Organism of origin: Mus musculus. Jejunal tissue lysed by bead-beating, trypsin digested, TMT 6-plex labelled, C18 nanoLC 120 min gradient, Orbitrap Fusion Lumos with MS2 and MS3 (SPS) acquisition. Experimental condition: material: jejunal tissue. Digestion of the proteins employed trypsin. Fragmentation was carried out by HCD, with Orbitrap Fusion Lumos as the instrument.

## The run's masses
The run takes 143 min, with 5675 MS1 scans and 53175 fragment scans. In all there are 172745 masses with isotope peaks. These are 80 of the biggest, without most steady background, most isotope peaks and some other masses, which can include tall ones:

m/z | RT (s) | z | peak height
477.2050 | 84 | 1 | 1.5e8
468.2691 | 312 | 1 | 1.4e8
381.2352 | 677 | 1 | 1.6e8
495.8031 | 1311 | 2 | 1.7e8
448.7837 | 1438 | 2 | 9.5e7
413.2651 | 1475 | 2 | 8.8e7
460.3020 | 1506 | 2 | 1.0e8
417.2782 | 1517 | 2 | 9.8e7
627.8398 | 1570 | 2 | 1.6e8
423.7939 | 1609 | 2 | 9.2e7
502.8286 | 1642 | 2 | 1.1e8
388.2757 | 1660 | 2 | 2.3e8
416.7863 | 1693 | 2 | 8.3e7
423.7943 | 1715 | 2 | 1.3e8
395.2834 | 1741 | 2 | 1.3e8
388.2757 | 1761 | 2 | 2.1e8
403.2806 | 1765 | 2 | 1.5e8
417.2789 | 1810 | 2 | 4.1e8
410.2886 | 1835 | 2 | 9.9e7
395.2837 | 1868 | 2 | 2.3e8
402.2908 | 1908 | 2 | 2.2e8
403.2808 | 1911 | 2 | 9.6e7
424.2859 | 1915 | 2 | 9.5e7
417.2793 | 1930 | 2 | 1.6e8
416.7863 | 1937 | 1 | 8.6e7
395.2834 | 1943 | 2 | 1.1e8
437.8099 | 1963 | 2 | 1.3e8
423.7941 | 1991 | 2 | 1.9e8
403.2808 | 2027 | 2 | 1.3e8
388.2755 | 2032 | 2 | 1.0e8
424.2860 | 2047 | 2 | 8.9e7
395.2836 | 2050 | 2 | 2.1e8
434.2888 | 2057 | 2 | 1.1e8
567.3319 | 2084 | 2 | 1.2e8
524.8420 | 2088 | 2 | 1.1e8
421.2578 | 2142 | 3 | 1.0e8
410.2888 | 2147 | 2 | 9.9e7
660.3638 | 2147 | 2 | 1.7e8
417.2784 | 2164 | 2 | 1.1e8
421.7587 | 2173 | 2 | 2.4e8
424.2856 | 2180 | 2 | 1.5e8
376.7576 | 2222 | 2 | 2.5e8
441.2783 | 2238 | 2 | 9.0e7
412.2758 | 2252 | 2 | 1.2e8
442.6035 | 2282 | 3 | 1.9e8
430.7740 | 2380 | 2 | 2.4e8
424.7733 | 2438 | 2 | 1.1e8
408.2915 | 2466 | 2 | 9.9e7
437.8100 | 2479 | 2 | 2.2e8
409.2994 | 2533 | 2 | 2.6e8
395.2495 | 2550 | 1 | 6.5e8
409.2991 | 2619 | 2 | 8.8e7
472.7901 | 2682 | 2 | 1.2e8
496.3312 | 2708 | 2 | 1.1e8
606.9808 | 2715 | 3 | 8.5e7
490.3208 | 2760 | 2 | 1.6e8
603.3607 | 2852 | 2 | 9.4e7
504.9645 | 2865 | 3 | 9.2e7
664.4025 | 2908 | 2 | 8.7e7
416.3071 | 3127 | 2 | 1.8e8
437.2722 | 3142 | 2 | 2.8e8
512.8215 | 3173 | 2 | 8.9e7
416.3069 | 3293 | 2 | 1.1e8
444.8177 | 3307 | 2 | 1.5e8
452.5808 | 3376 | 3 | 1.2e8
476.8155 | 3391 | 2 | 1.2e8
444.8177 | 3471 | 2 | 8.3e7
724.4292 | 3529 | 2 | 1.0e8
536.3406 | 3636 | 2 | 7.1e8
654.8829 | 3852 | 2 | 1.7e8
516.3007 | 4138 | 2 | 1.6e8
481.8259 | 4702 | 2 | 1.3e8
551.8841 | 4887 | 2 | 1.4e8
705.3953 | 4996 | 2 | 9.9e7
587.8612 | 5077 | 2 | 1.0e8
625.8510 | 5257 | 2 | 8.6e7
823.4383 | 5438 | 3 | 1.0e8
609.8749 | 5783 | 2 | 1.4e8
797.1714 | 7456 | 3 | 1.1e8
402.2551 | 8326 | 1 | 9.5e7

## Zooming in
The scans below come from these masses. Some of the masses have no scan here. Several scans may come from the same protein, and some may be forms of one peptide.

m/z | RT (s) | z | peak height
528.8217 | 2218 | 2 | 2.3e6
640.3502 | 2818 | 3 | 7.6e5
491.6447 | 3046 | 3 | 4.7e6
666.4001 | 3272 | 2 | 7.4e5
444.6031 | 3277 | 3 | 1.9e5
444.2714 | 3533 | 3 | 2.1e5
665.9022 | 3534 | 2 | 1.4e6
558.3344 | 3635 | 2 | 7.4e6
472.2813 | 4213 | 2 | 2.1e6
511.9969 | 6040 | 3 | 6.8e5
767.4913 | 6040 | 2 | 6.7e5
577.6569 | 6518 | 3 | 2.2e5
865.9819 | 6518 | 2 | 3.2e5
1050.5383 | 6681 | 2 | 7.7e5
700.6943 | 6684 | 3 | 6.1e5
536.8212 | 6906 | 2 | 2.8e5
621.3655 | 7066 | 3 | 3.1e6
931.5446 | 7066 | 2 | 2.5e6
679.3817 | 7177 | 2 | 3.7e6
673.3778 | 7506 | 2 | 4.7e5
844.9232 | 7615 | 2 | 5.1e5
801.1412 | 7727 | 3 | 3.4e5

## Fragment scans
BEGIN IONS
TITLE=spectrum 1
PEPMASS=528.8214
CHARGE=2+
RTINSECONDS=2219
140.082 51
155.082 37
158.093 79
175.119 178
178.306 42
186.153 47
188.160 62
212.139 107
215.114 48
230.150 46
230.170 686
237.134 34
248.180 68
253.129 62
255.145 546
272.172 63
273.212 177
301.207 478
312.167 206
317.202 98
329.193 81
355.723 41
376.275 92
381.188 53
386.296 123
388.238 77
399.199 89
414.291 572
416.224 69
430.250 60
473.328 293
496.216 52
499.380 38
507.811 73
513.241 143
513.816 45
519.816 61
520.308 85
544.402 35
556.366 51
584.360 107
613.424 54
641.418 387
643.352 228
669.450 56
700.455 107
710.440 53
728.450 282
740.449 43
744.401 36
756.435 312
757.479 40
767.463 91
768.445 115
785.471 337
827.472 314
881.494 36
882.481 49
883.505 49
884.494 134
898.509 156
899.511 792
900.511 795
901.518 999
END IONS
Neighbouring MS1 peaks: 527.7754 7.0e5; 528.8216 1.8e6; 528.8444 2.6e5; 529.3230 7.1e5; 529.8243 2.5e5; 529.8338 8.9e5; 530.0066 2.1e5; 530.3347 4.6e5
Peptide: [TMT6plex]-AIINSGPR
Match confidence: 99%
Source protein: Small ribosomal subunit protein uS7 (Rps5, P97461)
Peaks accounted for: y1 +R at 175.12, y2 +P at 272.17, y3 +G at 329.19, y4 +S at 416.22, y6 +IN at 643.35, y7 +I at 756.44, b1 +[TMT6plex]-A at 301.21, b2 +I at 414.29, b4 +IN at 641.42, b5 +S at 728.45, b6 +G at 785.47, y1-17 at 158.09, y2-17 at 255.15, y3-17 at 312.17, y4-17 at 399.20, y5-17 at 513.24, b5-18 at 710.44, b6-18 at 767.46, b6-17 at 768.45, a1 at 273.21, a2 at 386.30, a3 at 499.38, a4 at 613.42, a5 at 700.46, a6 at 757.48, precursor-18(2+) at 519.82, precursor-17(2+) at 520.31, internal-GP at 155.08, cleaved tag at 230.17

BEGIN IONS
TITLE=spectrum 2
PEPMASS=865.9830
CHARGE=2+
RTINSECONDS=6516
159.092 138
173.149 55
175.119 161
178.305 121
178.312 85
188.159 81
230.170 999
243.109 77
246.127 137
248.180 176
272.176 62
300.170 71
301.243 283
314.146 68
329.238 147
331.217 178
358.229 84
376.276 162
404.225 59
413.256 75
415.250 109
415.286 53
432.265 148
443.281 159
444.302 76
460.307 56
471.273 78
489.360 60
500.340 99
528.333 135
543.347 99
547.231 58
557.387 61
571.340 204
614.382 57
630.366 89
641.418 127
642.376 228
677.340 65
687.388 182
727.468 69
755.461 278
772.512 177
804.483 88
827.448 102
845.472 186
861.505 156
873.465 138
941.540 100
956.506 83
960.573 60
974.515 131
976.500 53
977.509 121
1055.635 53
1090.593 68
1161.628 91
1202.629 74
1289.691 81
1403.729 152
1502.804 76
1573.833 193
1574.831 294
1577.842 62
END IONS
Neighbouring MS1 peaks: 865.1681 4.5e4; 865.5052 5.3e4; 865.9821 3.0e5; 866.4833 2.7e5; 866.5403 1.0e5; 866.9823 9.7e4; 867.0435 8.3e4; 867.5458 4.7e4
Peptide: [TMT6plex]-VNQAIWLLC[Carbamidomethyl]TGAR
Match confidence: 99%
Source protein: Small ribosomal subunit protein uS7 (Rps5, P97461)
Peaks accounted for: y1 +R at 175.12, y4 +TGA at 404.23, y6 +LC[Carbamidomethyl] at 677.34, y8 +WL at 976.50, b1 +[TMT6plex]-V at 329.24, b2 +N at 443.28, b3 +Q at 571.34, b4 +A at 642.38, b5 +I at 755.46, b6 +W at 941.54, y5-17 at 547.23, a1 at 301.24, a2 at 415.29, a3 at 543.35, a4 at 614.38, a5 at 727.47, internal-NQA at 314.15, internal-IWL at 413.26, Imm-W at 159.09, cleaved tag at 230.17

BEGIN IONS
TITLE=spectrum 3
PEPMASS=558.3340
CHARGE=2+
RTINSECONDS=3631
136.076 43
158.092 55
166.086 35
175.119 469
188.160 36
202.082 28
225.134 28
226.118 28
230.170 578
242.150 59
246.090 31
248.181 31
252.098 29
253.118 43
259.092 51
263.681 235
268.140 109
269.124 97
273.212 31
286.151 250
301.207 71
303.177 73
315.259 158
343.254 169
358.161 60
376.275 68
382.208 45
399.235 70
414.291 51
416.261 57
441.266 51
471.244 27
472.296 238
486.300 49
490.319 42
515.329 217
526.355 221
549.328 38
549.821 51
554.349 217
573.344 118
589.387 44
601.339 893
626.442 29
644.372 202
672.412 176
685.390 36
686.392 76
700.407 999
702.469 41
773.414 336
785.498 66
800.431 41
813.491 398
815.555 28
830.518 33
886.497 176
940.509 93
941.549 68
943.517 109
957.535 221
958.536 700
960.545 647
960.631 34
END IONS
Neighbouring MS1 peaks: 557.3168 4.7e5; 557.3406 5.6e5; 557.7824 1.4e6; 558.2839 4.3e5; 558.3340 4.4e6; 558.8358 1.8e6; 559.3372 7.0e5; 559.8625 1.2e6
Peptide: [TMT6plex]-IEEVIQR
Match confidence: 85%
Competing matches: [TMT6plex]-IEEVLQR (10%)
Source protein: Aldehyde dehydrogenase X, mitochondrial (Aldh1b1, Q9CZS1) (or a close relative)
Peaks accounted for (best match): y1 +R at 175.12, y2 +Q at 303.18, y3 +I at 416.26, y4 +V at 515.33, y5 +E at 644.37, y6 +E at 773.41, b1 +[TMT6plex]-I at 343.25, b2 +E at 472.30, b3 +E at 601.34, b4 +V at 700.41, b5 +I at 813.49, b6 +Q at 941.55, y1-17 at 158.09, y2-17 at 286.15, y3-17 at 399.24, a1 at 315.26, a3 at 573.34, a4 at 672.41, a5 at 785.50, precursor-18(2+) at 549.33, precursor-17(2+) at 549.82, internal-IQ at 242.15, internal-EE at 259.09, internal-EEV at 358.16, internal-EEVI at 471.24, cleaved tag at 230.17

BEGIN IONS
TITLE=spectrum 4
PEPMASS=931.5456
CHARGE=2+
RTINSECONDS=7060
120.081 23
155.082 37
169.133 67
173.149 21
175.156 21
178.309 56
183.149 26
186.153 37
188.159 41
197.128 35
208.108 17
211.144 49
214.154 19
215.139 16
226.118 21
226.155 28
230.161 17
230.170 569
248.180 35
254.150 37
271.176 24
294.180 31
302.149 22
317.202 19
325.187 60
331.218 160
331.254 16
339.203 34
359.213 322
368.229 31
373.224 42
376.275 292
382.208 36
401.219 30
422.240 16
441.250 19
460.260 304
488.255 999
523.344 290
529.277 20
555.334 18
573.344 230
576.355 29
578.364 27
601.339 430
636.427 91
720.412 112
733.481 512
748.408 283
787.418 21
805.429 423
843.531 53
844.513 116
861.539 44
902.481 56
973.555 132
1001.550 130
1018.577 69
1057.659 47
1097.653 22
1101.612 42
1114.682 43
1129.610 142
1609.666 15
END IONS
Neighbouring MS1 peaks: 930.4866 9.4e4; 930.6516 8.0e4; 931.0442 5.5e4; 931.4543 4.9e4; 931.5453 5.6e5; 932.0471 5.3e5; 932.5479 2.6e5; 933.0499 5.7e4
Peptide: [TMT6plex]-EEIFGPVQPLFK[TMT6plex]
Match confidence: 99%
Source protein: Aldehyde dehydrogenase X, mitochondrial (Aldh1b1, Q9CZS1)
Peaks accounted for: y1 +K[TMT6plex] at 376.28, y2 +F at 523.34, y3 +L at 636.43, y4 +P at 733.48, y5 +Q at 861.54, y7 +PV at 1057.66, y8 +G at 1114.68, b1 +[TMT6plex]-E at 359.21, b2 +E at 488.26, b3 +I at 601.34, b4 +F at 748.41, b5 +G at 805.43, b6 +P at 902.48, b7 +V at 1001.55, b8 +Q at 1129.61, y5-17 at 844.51, y8-17 at 1097.65, b5-18 at 787.42, a1 at 331.22, a2 at 460.26, a3 at 573.34, a4 at 720.41, a7 at 973.56, a8 at 1101.61, internal-GP at 155.08, internal-PV-28 at 169.13, internal-PL-28 at 183.15, internal-PV at 197.13, internal-PL at 211.14, internal-QP at 226.12, internal-GPV at 254.15, internal-FGP at 302.15, internal-PVQ at 325.19, internal-QPL at 339.20, internal-GPVQ at 382.21, internal-FGPV at 401.22, internal-PVQP at 422.24, Imm-F at 120.08, cleaved tag at 230.17

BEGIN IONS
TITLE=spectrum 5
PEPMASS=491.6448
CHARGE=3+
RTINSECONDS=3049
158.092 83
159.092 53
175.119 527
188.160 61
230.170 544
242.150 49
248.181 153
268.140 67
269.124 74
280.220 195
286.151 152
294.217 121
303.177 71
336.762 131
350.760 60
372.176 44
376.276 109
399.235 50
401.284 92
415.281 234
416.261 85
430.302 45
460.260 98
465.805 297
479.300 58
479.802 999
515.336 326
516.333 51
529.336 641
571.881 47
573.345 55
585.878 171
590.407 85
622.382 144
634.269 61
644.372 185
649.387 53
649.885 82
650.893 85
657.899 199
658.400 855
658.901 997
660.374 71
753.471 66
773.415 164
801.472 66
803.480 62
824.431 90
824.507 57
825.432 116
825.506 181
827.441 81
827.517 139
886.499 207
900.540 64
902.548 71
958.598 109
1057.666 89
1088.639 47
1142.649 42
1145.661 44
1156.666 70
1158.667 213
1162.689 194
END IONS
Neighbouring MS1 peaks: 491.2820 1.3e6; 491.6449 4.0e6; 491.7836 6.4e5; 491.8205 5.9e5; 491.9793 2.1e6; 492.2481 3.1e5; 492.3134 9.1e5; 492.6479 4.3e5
Against scan 3, this peptide measures about 357.26 Da heavier. The peaks in common include that scan's y1, y2, y3, y5 and y6. Moved by the same mass: scan 3's b3 to 958.60 (b4 here), b4 to 1057.67 (b5 here).
Peptide: [TMT6plex]-K[TMT6plex]IEEVIQR
Match confidence: 99%
Source protein: Aldehyde dehydrogenase X, mitochondrial (Aldh1b1, Q9CZS1)
Peaks accounted for: y1 +R at 175.12, y2 +Q at 303.18, y3 +I at 416.26, y5 +EV at 644.37, y6 +E at 773.42, y7 +I at 886.50, b1(2+) +[TMT6plex]-K[TMT6plex] at 294.22, b2(2+) +I at 350.76, b3(2+) +E at 415.28, b4 +E at 958.60, b4(2+) at 479.80, b5 +V at 1057.67, b5(2+) at 529.34, b6(2+) +I at 585.88, y1-17 at 158.09, y2-17 at 286.15, y3-17 at 399.24, internal-IEE at 372.18, cleaved tag at 230.17

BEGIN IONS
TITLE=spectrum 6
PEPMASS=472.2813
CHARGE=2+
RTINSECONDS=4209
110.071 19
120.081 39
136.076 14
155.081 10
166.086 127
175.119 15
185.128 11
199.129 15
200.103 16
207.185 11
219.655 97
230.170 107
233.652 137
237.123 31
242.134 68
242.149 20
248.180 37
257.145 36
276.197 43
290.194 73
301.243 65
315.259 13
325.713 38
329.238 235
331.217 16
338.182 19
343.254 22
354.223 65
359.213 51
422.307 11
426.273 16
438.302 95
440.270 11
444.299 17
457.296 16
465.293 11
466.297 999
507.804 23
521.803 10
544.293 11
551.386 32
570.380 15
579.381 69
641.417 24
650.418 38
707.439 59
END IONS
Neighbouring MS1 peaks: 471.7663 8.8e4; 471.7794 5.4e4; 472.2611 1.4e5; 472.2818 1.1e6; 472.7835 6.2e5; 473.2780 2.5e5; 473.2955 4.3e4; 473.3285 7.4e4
Peptide: [TMT6plex]-VHIAGAF
Match confidence: 98%
Source protein: Cytochrome c oxidase subunit 6C (Cox6c, Q9CPQ1)
Peaks accounted for: y1 +F at 166.09, y2 +A at 237.12, b1 +[TMT6plex]-V at 329.24, b2 +H at 466.30, b3 +I at 579.38, b4 +A at 650.42, b4(2+) at 325.71, b5 +G at 707.44, b5(2+) at 354.22, a1 at 301.24, a2 at 438.30, a3 at 551.39, internal-IA at 185.13, internal-AGA at 200.10, internal-IAG at 242.15, Imm-H at 110.07, Imm-F at 120.08, cleaved tag at 230.17

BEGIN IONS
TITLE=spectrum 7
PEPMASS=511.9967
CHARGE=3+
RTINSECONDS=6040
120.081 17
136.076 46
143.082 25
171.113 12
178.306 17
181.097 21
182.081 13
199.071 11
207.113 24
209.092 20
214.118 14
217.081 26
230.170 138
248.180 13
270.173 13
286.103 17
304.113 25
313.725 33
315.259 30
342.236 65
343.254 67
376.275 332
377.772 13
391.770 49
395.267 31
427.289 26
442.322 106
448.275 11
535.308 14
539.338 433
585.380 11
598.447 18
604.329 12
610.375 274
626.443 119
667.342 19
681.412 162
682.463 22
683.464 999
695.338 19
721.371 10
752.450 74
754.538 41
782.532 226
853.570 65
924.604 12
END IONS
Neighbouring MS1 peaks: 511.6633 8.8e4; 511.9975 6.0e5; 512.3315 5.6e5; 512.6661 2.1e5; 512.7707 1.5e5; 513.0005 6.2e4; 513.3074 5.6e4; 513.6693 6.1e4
Peptide: [TMT6plex]-IVALGVAAAYK[TMT6plex]
Match confidence: 99%
Source protein: Cytochrome c oxidase subunit 6C (Cox6c, Q9CPQ1)
Peaks accounted for: y1 +K[TMT6plex] at 376.28, y2 +Y at 539.34, y2(2+) at 270.17, y3 +A at 610.38, y4 +A at 681.41, y5 +A at 752.45, b1 +[TMT6plex]-I at 343.25, b2 +V at 442.32, b4 +AL at 626.44, b5 +G at 683.46, b6 +V at 782.53, b7 +A at 853.57, b8 +A at 924.60, a1 at 315.26, a4 at 598.45, a6 at 754.54, internal-AA at 143.08, internal-VA at 171.11, internal-AAA at 214.12, Imm-Y at 136.08, cleaved tag at 230.17

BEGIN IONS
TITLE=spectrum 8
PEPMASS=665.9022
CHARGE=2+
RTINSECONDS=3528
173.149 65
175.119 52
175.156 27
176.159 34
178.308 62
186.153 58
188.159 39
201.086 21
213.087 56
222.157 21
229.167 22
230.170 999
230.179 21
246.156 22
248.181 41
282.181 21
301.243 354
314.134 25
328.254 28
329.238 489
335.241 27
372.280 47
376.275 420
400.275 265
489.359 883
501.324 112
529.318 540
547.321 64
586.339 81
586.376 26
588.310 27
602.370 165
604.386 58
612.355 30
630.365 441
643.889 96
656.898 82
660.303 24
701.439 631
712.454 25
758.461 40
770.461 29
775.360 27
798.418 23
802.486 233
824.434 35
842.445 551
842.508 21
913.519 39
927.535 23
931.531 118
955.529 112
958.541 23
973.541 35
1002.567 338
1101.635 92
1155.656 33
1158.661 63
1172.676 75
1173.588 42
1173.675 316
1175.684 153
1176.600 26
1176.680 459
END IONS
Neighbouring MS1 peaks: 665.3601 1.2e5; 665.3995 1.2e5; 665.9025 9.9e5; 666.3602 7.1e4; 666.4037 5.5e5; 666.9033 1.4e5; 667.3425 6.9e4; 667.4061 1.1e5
Peptide: [TMT6plex]-VAETPDIK[TMT6plex]
Match confidence: 99%
Source protein: Small ribosomal subunit protein uS7 (Rps5, P97461)
Peaks accounted for: y1 +K[TMT6plex] at 376.28, y2 +I at 489.36, y3 +D at 604.39, y4 +P at 701.44, y5 +T at 802.49, y6 +E at 931.53, y7 +A at 1002.57, b1 +[TMT6plex]-V at 329.24, b2 +A at 400.28, b3 +E at 529.32, b4 +T at 630.37, b6 +PD at 842.45, b7 +I at 955.53, y3-18 at 586.38, y6-18 at 913.52, b4-18 at 612.36, b6-18 at 824.43, a1 at 301.24, a2 at 372.28, a3 at 501.32, a4 at 602.37, a7 at 927.54, precursor-18(2+) at 656.90, internal-AE at 201.09, internal-PD at 213.09, internal-TPD at 314.13, cleaved tag at 230.17

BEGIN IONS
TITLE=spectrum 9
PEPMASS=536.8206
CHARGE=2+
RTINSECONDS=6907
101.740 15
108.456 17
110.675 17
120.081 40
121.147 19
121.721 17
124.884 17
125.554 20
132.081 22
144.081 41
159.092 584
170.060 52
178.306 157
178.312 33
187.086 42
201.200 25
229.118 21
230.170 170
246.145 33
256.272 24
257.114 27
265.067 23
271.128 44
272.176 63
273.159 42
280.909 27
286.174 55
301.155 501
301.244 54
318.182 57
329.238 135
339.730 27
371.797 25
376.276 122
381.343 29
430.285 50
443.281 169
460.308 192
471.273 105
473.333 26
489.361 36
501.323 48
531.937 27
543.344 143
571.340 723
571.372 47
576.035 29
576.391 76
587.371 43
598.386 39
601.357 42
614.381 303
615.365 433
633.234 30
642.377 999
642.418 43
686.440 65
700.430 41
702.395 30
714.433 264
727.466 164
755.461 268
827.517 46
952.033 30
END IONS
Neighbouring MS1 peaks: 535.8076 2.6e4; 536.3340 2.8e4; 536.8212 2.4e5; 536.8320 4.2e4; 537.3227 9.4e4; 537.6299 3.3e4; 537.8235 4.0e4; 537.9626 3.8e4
Compared with scan 2, this peptide measures about 658.32 Da lighter. The peaks in common include that scan's b1, b2, b3, b4 and b5. Shifted by that mass: that scan's y8 to 318.18 (y2 here).
Peptide: [TMT6plex]-VNQAIWL
Match confidence: 90%
Source protein: Small ribosomal subunit protein uS7 (Rps5, P97461)
Peaks accounted for: y2 +WL at 318.18, b1 +[TMT6plex]-V at 329.24, b2 +N at 443.28, b3 +Q at 571.34, b4 +A at 642.38, b5 +I at 755.46, a1 at 301.24, a3 at 543.34, a4 at 614.38, a5 at 727.47, Imm-W at 159.09, cleaved tag at 230.17

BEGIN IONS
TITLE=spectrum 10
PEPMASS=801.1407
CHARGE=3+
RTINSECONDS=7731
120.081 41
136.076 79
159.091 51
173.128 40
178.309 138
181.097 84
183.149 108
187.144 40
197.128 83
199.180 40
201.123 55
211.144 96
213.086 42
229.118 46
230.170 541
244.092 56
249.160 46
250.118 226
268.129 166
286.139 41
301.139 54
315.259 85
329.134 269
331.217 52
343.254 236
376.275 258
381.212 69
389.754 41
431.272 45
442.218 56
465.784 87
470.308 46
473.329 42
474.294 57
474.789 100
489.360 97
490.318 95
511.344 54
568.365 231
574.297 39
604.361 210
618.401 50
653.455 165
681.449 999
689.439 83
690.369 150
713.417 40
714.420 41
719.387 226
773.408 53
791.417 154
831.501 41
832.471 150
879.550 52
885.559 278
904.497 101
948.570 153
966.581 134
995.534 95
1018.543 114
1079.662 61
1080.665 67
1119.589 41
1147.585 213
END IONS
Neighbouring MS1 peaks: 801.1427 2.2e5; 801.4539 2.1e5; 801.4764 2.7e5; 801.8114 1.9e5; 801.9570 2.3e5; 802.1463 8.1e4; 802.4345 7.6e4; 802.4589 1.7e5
Peptide: [TMT6plex]-LPAGLPTSLLTLYLDNNK[TMT6plex]
Match confidence: 99%
Source protein: Lumican (Lum, P51885)
Peaks accounted for: y1 +K[TMT6plex] at 376.28, y2 +N at 490.32, y3 +N at 604.36, y4 +D at 719.39, y5 +L at 832.47, y6 +Y at 995.53, b1 +[TMT6plex]-L at 343.25, b3 +PA at 511.34, b4 +G at 568.37, b5 +L at 681.45, b7 +PT at 879.55, b8 +S at 966.58, b9 +L at 1079.66, b8-18 at 948.57, a1 at 315.26, a5 at 653.46, internal-SL-28 at 173.13, internal-LP-28 at 183.15, internal-SL at 201.12, internal-LP at 211.14, internal-LD at 229.12, internal-PTS-18 at 268.13, internal-PTS at 286.14, Imm-Y at 136.08, cleaved tag at 230.17, b9+i at 1080.67

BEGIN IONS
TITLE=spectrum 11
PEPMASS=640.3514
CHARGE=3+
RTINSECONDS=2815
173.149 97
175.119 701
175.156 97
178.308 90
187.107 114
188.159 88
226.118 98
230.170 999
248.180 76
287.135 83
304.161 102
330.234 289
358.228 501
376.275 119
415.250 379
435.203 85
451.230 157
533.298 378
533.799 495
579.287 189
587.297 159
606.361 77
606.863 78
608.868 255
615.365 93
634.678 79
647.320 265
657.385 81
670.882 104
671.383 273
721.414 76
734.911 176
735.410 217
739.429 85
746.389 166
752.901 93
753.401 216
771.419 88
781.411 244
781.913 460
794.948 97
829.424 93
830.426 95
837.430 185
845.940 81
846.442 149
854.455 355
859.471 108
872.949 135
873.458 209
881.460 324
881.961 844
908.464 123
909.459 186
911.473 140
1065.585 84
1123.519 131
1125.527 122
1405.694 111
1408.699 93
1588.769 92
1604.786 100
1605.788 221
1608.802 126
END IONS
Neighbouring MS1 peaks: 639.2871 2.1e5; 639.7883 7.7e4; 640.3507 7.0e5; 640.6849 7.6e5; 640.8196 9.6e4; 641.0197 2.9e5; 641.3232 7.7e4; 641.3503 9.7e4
Peptide: [TMT6plex]-QGPQVDK[TMT6plex]EQFER
Match confidence: 99%
Source protein: Aldehyde dehydrogenase X, mitochondrial (Aldh1b1, Q9CZS1)
Peaks accounted for: y1 +R at 175.12, y2 +E at 304.16, y3 +F at 451.23, y3(2+) at 226.12, y4 +Q at 579.29, y6 +K[TMT6plex]E at 1065.59, y6(2+) at 533.30, y10(2+) at 752.90, y11(2+) +G at 781.41, b1 +[TMT6plex]-Q at 358.23, b2 +G at 415.25, b5 +PQV at 739.43, b6 +D at 854.46, b7(2+) +K[TMT6plex] at 606.36, b8(2+) +E at 670.88, b9(2+) +Q at 734.91, y2-17 at 287.14, b5-18 at 721.41, b6-17 at 837.43, a1 at 330.23, precursor-17(3+) at 634.68, internal-K[TMT6plex]EQ at 615.37, cleaved tag at 230.17, y6(2+)+i at 533.80, b7(2+)+i at 606.86, b9(2+)+i at 735.41, y11(2+)+i at 781.91

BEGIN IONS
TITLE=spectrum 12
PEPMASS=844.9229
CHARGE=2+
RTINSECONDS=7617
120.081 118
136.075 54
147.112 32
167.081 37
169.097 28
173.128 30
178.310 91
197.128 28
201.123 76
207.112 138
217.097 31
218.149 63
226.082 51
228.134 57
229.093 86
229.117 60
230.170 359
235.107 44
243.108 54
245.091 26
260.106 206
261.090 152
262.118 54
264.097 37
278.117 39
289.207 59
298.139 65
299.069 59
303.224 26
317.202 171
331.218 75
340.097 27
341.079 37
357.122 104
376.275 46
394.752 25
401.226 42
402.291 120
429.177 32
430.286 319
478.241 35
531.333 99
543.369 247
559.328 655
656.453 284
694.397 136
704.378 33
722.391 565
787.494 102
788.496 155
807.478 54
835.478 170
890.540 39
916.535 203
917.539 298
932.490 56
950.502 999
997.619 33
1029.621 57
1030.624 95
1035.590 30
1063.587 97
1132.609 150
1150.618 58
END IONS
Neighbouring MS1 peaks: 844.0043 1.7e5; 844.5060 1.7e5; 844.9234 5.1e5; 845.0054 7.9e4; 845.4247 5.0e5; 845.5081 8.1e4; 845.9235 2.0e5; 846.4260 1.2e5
Peptide: [TMT6plex]-SLEYLDLSFNQM
Match confidence: 99%
Source protein: Lumican (Lum, P51885)
Peaks accounted for: y2 +QM at 278.12, b1 +[TMT6plex]-S at 317.20, b2 +L at 430.29, b3 +E at 559.33, b4 +Y at 722.39, b5 +L at 835.48, b6 +D at 950.50, b7 +L at 1063.59, b8 +S at 1150.62, y2-18 at 260.11, y2-17 at 261.09, b4-18 at 704.38, b6-18 at 932.49, b8-18 at 1132.61, a1 at 289.21, a2 at 402.29, a3 at 531.33, a4 at 694.40, a5 at 807.48, a7 at 1035.59, internal-LS-28 at 173.13, internal-LS at 201.12, internal-SF-28 at 207.11, internal-SF-18 at 217.10, internal-LD at 229.12, internal-SF at 235.11, internal-NQ at 243.11, internal-FN at 262.12, Imm-F at 120.08, Imm-Y at 136.08, cleaved tag at 230.17

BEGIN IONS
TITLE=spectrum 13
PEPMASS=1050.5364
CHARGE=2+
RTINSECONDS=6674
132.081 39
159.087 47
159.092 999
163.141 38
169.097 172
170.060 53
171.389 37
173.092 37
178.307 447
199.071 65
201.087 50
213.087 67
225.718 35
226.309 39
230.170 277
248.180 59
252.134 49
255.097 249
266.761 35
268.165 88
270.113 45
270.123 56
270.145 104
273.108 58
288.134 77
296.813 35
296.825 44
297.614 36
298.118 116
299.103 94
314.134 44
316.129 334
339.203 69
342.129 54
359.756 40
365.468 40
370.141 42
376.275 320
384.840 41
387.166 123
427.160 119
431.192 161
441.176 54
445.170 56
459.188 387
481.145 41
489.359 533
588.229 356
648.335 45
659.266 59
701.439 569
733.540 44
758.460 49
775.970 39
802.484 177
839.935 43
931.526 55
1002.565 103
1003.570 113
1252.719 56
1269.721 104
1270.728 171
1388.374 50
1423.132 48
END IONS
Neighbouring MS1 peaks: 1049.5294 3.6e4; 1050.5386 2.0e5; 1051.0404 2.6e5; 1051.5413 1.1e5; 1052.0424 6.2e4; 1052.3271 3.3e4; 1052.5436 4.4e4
Against scan 8, this peptide measures about 769.27 Da heavier. Shared peaks include scan 8's y1, y2, y4, y5, y6 and y7.
Peptide: [Acetyl]-TEWEAATPAVAETPDIK[TMT6plex]
Match confidence: 99%
Source protein: Small ribosomal subunit protein uS7 (Rps5, P97461)
Peaks accounted for: y1 +K[TMT6plex] at 376.28, y2 +I at 489.36, y4 +PD at 701.44, y5 +T at 802.48, y6 +E at 931.53, y7 +A at 1002.57, y10 +PAV at 1269.72, b2 +[Acetyl]-TE at 273.11, b3 +W at 459.19, b4 +E at 588.23, b5 +A at 659.27, b2-18 at 255.10, b3-18 at 441.18, a3 at 431.19, internal-PA at 169.10, internal-AT at 173.09, internal-EA at 201.09, internal-PD at 213.09, internal-ATP-18 at 252.13, internal-PAV at 268.17, internal-ATP at 270.15, internal-EW-28 at 288.13, internal-EW-18 at 298.12, internal-TPD at 314.13, internal-EW at 316.13, internal-PAVA at 339.20, internal-WEA at 387.17, internal-EWE-18 at 427.16, internal-EWE at 445.17, Imm-W at 159.09, cleaved tag at 230.17, y7+i at 1003.57

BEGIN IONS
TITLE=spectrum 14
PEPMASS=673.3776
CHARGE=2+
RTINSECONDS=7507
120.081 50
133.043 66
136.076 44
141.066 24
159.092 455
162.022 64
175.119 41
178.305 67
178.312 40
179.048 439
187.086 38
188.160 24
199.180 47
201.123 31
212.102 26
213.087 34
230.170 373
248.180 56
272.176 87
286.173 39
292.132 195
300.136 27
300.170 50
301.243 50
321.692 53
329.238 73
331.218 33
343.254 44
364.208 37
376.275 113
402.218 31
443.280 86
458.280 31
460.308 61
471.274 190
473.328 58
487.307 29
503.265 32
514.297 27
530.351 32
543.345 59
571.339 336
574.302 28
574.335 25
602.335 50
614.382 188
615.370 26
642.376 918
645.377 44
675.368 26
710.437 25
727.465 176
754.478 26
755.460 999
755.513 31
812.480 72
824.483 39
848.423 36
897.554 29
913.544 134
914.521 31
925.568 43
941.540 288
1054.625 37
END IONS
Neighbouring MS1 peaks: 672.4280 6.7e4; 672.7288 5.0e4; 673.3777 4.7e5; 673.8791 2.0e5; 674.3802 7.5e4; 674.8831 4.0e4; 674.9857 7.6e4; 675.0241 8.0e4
Compared with scan 9, the neutral mass is about 273.11 Da heavier. Recurring here: that scan's b1, b2, b3, b4 and b5.
Peptide: [TMT6plex]-VNQAIWLLC[Carbamidomethyl]
Match confidence: 99%
Source protein: Small ribosomal subunit protein uS7 (Rps5, P97461)
Peaks accounted for: y1 +C[Carbamidomethyl] at 179.05, y2 +L at 292.13, b1 +[TMT6plex]-V at 329.24, b2 +N at 443.28, b3 +Q at 571.34, b4 +A at 642.38, b5 +I at 755.46, b6 +W at 941.54, b7 +L at 1054.63, a1 at 301.24, a3 at 543.35, a4 at 614.38, a5 at 727.47, a6 at 913.54, internal-IW-28 at 272.18, internal-IW at 300.17, Imm-C(cam) at 133.04, Imm-W at 159.09, cleaved tag at 230.17

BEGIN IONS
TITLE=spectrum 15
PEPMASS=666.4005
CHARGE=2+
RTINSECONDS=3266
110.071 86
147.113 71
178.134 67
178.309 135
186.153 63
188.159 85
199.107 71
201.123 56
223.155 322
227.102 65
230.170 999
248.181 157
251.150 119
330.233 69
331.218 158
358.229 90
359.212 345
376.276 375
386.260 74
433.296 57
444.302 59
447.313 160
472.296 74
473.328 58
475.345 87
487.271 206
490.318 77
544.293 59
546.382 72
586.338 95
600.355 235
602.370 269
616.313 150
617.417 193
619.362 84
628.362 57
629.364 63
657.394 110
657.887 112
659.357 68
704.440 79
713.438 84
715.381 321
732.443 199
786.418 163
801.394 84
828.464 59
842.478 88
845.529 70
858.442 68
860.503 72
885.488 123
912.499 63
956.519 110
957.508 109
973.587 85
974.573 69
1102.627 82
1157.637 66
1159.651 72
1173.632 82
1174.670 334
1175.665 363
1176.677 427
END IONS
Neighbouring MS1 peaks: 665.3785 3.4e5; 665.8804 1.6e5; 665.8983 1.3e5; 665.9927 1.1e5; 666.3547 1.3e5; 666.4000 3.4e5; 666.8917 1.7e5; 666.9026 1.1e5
Peptide: [TMT6plex]-EIQDAVAK[TMT6plex]
Match confidence: 99%
Source protein: Antigen peptide transporter 2 (Tap2, P36371)
Peaks accounted for: y1 +K[TMT6plex] at 376.28, y2 +A at 447.31, y3 +V at 546.38, y4 +A at 617.42, y5 +D at 732.44, y6 +Q at 860.50, y7 +I at 973.59, b1 +[TMT6plex]-E at 359.21, b2 +I at 472.30, b3 +Q at 600.36, b4 +D at 715.38, b5 +A at 786.42, b6 +V at 885.49, b7 +A at 956.52, a1 at 331.22, a2 at 444.30, precursor-18(2+) at 657.39, precursor-17(2+) at 657.89, cleaved tag at 230.17

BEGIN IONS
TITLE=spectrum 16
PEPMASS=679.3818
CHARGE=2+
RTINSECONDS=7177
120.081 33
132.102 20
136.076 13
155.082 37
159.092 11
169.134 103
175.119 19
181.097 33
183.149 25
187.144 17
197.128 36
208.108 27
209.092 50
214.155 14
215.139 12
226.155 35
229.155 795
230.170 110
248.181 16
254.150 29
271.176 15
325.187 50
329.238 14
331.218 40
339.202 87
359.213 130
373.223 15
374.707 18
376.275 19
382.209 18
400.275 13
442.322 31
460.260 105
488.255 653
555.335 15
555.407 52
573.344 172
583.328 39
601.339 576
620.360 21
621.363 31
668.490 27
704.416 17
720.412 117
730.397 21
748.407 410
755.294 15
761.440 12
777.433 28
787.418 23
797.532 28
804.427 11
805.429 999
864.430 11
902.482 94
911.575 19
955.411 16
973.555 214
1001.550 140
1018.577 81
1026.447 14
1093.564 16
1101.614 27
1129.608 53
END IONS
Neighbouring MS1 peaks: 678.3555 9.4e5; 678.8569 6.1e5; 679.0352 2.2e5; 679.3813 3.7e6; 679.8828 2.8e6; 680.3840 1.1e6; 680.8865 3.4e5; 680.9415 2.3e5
Compared with scan 4, the neutral mass is about 504.33 Da lighter. Recurring here: that scan's b1, b2, b3, b4, b5, b6, b7 and b8. Moved by the same mass: that scan's y3 to 132.10 (y1 here), y4 to 229.16 (y2 here).
Peptide: [TMT6plex]-EEIFGPVQPL
Match confidence: 85%
Competing matches: [TMT6plex]-EEIFGPVQPI (10%)
Source protein: Aldehyde dehydrogenase X, mitochondrial (Aldh1b1, Q9CZS1) (or a close relative)
Peaks accounted for (best match): y1 +L at 132.10, y2 +P at 229.16, b1 +[TMT6plex]-E at 359.21, b2 +E at 488.26, b3 +I at 601.34, b4 +F at 748.41, b5 +G at 805.43, b6 +P at 902.48, b7 +V at 1001.55, b8 +Q at 1129.61, y3-18 at 339.20, b3-18 at 583.33, b4-18 at 730.40, b5-18 at 787.42, a1 at 331.22, a2 at 460.26, a3 at 573.34, a4 at 720.41, a5 at 777.43, a7 at 973.56, a8 at 1101.61, internal-GP at 155.08, internal-PV-28 at 169.13, internal-PV at 197.13, internal-GPV at 254.15, internal-PVQ at 325.19, internal-GPVQ at 382.21, Imm-F at 120.08, cleaved tag at 230.17

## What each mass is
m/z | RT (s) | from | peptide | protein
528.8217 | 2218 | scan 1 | [TMT6plex]-AIINSGPR | Rps5
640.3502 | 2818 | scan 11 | [TMT6plex]-QGPQVDK[TMT6plex]EQFER | Aldh1b1
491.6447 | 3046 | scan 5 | [TMT6plex]-K[TMT6plex]IEEVIQR | Aldh1b1
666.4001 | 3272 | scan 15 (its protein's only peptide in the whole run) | [TMT6plex]-EIQDAVAK[TMT6plex] | Tap2 (rests on one peptide)
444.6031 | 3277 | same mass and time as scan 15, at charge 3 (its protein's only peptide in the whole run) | [TMT6plex]-EIQDAVAK[TMT6plex] | Tap2 (rests on one peptide)
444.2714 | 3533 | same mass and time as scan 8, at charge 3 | [TMT6plex]-VAETPDIK[TMT6plex] | Rps5
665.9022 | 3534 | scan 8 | [TMT6plex]-VAETPDIK[TMT6plex] | Rps5
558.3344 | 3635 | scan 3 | [TMT6plex]-IEEVIQR | Aldh1b1 (or a close relative)
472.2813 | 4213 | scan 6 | [TMT6plex]-VHIAGAF | Cox6c
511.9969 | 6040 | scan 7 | [TMT6plex]-IVALGVAAAYK[TMT6plex] | Cox6c
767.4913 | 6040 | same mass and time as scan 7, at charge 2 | [TMT6plex]-IVALGVAAAYK[TMT6plex] | Cox6c
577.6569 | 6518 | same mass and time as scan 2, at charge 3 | [TMT6plex]-VNQAIWLLC[Carbamidomethyl]TGAR | Rps5
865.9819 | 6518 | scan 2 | [TMT6plex]-VNQAIWLLC[Carbamidomethyl]TGAR | Rps5
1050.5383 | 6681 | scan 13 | [Acetyl]-TEWEAATPAVAETPDIK[TMT6plex] | Rps5
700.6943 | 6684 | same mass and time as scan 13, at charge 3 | [Acetyl]-TEWEAATPAVAETPDIK[TMT6plex] | Rps5
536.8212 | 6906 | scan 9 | [TMT6plex]-VNQAIWL | Rps5
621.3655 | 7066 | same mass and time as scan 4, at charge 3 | [TMT6plex]-EEIFGPVQPLFK[TMT6plex] | Aldh1b1
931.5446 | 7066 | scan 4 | [TMT6plex]-EEIFGPVQPLFK[TMT6plex] | Aldh1b1
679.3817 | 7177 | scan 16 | [TMT6plex]-EEIFGPVQPL | Aldh1b1 (or a close relative)
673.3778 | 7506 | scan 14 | [TMT6plex]-VNQAIWLLC[Carbamidomethyl] | Rps5
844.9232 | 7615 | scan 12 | [TMT6plex]-SLEYLDLSFNQM | Lum
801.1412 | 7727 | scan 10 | [TMT6plex]-LPAGLPTSLLTLYLDNNK[TMT6plex] | Lum

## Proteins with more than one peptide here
- Scans 1, 2, 8, 9, 13 and 14: 6 peptides of Small ribosomal subunit protein uS7 (Rps5, P97461). These scans cover residues 2-18, 115-122 and 147-159 of its 204 residues.
- Scans 3, 4, 5, 11 and 16: 5 peptides of Aldehyde dehydrogenase X, mitochondrial (Aldh1b1, Q9CZS1). These scans cover residues 360-371, 417-428 and 431-438 of its 519 residues. 2 of the peptides could also come from a close relative.
- Scans 6 and 7: 2 peptides of Cytochrome c oxidase subunit 6C (Cox6c, Q9CPQ1). These scans cover residues 22-39 of its 76 residues.
- Scans 10 and 12: 2 peptides of Lumican (Lum, P51885). These scans cover residues 185-196 and 199-216 of its 338 residues.